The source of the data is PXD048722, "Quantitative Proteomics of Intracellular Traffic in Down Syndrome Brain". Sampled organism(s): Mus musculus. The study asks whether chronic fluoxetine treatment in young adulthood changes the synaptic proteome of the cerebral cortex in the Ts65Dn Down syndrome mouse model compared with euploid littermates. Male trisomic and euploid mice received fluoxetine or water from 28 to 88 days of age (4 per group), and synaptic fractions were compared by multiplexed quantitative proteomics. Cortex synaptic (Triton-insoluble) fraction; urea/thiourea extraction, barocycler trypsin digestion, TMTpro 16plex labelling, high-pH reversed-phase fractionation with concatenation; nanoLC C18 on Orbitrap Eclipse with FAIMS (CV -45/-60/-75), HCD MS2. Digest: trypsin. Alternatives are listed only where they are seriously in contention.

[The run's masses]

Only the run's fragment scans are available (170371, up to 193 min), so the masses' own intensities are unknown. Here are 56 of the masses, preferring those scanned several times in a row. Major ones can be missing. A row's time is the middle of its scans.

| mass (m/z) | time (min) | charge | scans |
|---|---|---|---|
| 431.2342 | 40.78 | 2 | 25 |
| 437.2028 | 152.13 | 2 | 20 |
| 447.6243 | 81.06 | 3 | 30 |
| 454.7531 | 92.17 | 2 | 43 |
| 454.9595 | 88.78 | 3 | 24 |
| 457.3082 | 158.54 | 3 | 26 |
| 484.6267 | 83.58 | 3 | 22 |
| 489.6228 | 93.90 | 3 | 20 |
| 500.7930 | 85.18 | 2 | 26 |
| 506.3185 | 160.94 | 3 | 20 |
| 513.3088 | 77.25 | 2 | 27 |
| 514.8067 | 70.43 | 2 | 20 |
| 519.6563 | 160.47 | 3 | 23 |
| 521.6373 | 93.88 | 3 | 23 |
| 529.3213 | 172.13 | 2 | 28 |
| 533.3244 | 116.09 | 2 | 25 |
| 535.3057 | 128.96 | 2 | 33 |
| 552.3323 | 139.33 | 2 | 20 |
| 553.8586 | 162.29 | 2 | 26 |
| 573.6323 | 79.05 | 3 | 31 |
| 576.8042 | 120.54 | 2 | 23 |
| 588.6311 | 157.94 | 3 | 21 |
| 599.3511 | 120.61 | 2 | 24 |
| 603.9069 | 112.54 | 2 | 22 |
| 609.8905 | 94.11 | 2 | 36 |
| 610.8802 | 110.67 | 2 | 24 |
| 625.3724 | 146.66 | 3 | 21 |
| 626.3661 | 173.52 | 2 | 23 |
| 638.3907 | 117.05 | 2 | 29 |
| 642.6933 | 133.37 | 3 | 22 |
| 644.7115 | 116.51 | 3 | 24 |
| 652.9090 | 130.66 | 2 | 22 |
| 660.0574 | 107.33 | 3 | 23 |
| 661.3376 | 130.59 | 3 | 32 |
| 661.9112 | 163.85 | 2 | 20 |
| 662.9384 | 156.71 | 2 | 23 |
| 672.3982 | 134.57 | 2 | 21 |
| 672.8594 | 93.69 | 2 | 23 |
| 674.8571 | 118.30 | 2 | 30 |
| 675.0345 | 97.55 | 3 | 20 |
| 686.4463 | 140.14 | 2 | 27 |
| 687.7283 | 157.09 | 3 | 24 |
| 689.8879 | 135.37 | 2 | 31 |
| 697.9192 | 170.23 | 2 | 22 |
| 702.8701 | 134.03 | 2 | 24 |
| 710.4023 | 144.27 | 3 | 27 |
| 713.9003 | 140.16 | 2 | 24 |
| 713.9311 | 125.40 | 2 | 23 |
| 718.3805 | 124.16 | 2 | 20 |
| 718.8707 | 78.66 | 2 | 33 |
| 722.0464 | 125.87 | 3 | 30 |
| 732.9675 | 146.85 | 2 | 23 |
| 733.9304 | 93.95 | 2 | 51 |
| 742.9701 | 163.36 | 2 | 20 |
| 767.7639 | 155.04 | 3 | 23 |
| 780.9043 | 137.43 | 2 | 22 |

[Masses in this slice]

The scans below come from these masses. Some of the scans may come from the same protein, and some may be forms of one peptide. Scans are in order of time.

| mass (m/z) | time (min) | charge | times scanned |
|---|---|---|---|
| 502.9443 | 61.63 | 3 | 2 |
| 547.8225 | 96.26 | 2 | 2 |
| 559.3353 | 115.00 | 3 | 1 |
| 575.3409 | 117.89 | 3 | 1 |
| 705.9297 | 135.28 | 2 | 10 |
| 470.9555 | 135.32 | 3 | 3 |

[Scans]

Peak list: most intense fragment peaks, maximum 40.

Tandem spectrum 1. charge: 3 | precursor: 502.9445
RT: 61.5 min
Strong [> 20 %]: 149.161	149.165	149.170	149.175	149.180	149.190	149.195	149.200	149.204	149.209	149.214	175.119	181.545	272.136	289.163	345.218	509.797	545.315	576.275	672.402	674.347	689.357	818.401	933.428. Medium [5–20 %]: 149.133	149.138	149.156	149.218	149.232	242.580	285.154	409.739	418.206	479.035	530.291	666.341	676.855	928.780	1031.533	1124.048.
Peak annotations:
y2 289.163
b3^2 345.218
y5 576.275
y1 175.119
y7 818.401
y2-17 272.136
y6 689.357
b7^2 545.315
b3-17 672.402
y8 933.428
b6^2 509.797
y3 418.206
b4^2 409.739
Best match: (tmtpro)-RLDELSAENR - 99%
Source protein: IQ motif and SEC7 domain-containing protein 3 (Iqsec3, Q3TES0)

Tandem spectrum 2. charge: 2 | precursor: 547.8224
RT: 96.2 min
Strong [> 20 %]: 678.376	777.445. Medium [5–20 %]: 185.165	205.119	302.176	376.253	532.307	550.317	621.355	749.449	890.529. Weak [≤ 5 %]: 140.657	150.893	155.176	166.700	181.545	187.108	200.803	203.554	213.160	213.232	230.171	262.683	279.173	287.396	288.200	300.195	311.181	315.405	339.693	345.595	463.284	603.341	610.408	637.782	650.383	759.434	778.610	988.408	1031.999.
Peak annotations:
b5 678.376
b6 777.445
a6 749.449
b4 621.355
b1 376.253
y2 205.119
internal VL-28 185.165
b7 890.529
b3 550.317
b3-18 532.307
internal VL 213.160
b2 463.284
a5 650.383
y2-18 187.108
b6-18 759.434
y3-18 300.195
b4-18 603.341
Best match: (tmtpro)-ASSAGVLVS - 99%
Source protein: Prefoldin subunit 2 (Pfdn2, O70591)

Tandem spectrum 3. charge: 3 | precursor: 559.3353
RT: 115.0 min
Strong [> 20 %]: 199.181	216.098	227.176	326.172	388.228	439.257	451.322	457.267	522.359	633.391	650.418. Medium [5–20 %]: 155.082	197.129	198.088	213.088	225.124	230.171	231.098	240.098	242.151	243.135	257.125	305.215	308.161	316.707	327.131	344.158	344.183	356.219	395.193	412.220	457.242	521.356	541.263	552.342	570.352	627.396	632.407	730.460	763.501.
Peak annotations:
y2 522.359
y1 451.322
a2 199.181
y3 650.418
b2 227.176
y3-17 633.391
internal SQ 216.098
internal IET-18 326.172
b4-18 439.257
b4 457.267
tag ion 305.215
internal SQQ 344.158
y4 763.501
internal IET 344.183
y3-18 632.407
internal QL 242.151
internal IE 243.135
b5-18 552.342
internal ET-18 213.088
b5 570.352
b3 356.219
internal QQ 257.125
internal ET 231.098
internal SQ-18 198.088
internal IE-18 225.124
internal LSQQ 457.242
Best match: IIETLSQQLQAK(tmtpro) - 99%
Source protein: Prefoldin subunit 2 (Pfdn2, O70591)

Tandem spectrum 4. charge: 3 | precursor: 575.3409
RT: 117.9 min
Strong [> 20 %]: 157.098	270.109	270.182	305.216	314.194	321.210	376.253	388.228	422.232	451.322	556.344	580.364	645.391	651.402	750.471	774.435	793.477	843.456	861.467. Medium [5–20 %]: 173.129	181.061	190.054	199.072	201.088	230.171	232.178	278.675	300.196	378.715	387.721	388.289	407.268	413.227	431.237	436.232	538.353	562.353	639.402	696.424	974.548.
Peak annotations:
b1 376.253
b6-18 843.456
b4 645.391
y3 651.402
y1 451.322
y2 580.364
b6 861.467
b3-18 556.344
b5 774.435
y4 750.471
tag ion 305.216
internal AE 201.088
y2-18 562.353
b7 974.548
Best match: (tmtpro)-APTAESLVAEK(tmtpro) - 99%
Source protein: IQ motif and SEC7 domain-containing protein 3 (Iqsec3, Q3TES0)

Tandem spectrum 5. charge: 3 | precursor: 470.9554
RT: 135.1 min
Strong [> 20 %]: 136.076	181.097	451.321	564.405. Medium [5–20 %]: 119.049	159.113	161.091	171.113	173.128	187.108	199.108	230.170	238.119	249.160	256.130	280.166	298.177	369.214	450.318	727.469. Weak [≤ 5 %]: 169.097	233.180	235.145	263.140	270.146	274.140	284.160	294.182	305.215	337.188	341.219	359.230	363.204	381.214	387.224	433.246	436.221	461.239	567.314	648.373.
Peak annotations:
Imm-Y 136.076
y1 451.321
y2 564.405
internal PT-18 181.097
internal SLP-18 280.166
y3 727.469
b3-18 256.130
internal PT 199.108
internal SLP 298.177
b2 187.108
b4-18 369.214
a2 159.113
internal PT-28 171.113
tag ion 305.215
b3 274.140
a4 359.230
b6-18 567.314
internal VY-28 235.145
internal VY 263.140
b4 387.224
internal PTVY 461.239
b2-18 169.097
Best match: VSSLPTVYLK(tmtpro) - 99%
Source protein: Cathepsin D (Ctsd, P18242)

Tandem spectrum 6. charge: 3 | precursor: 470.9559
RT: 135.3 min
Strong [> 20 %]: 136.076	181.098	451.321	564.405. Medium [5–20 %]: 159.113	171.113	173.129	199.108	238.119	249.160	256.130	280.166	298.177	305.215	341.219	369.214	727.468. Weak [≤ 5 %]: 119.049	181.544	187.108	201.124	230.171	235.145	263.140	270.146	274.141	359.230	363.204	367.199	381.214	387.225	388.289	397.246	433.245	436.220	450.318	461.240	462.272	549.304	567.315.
Same precursor as scan 5 and at about the same time. The peaks in common include scan 5's b2, b3, b4, y1, y2 and y3.
Peak annotations:
Imm-Y 136.076
y1 451.321
y2 564.405
internal PT-18 181.098
internal SLP-18 280.166
b3-18 256.130
y3 727.468
internal SLP 298.177
internal PT 199.108
b4-18 369.214
internal PT-28 171.113
internal SL-28 173.129
tag ion 305.215
a2 159.113
b2 187.108
b4 387.225
a4 359.230
b6-18 567.315
internal VY-28 235.145
b3 274.141
internal PTVY 461.240
internal SL 201.124
internal VY 263.140
Best match: VSSLPTVYLK(tmtpro) - 99%
Source protein: Cathepsin D (Ctsd, P18242)

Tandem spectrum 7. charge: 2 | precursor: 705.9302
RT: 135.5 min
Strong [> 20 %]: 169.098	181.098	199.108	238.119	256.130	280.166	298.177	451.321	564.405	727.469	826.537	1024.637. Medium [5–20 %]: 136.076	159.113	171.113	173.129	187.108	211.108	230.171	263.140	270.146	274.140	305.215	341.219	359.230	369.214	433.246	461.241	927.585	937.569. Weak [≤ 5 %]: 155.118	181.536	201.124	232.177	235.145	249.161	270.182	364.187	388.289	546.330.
Same neutral mass as scan 6, in a different charge state and at about the same time. Recurring here: that scan's b2, b3, y1, y2 and y3.
Peak annotations:
y1 451.321
b3-18 256.130
y3 727.469
y2 564.405
internal PT-18 181.098
internal SLP-18 280.166
y6 1024.637
internal PT 199.108
internal SLP 298.177
y4 826.537
b2-18 169.098
internal PT-28 171.113
y5 927.585
internal SL-28 173.129
b3 274.140
b2 187.108
internal PTVY 461.241
Imm-Y 136.076
tag ion 305.215
a2 159.113
b4-18 369.214
internal VY 263.140
internal SL 201.124
internal VY-28 235.145
internal TVY 364.187
Best match: VSSLPTVYLK(tmtpro) - 99%
Source protein: Cathepsin D (Ctsd, P18242)

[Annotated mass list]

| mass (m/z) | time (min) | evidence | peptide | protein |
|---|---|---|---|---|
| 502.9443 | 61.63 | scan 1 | (tmtpro)-RLDELSAENR | Iqsec3 |
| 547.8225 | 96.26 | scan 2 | (tmtpro)-ASSAGVLVS | Pfdn2 |
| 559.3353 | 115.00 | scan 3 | IIETLSQQLQAK(tmtpro) | Pfdn2 |
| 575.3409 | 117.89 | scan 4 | (tmtpro)-APTAESLVAEK(tmtpro) | Iqsec3 |
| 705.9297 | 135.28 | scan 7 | VSSLPTVYLK(tmtpro) | Ctsd |
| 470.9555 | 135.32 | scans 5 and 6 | VSSLPTVYLK(tmtpro) | Ctsd |

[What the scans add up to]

- Scans 1 and 4: 2 peptides of IQ motif and SEC7 domain-containing protein 3 (Iqsec3, Q3TES0). These scans cover residues 42-51 and 355-365 of its 1195 residues.
- Scans 2 and 3: 2 peptides of Prefoldin subunit 2 (Pfdn2, O70591). These scans cover residues 100-111 and 146-154 of its 154 residues.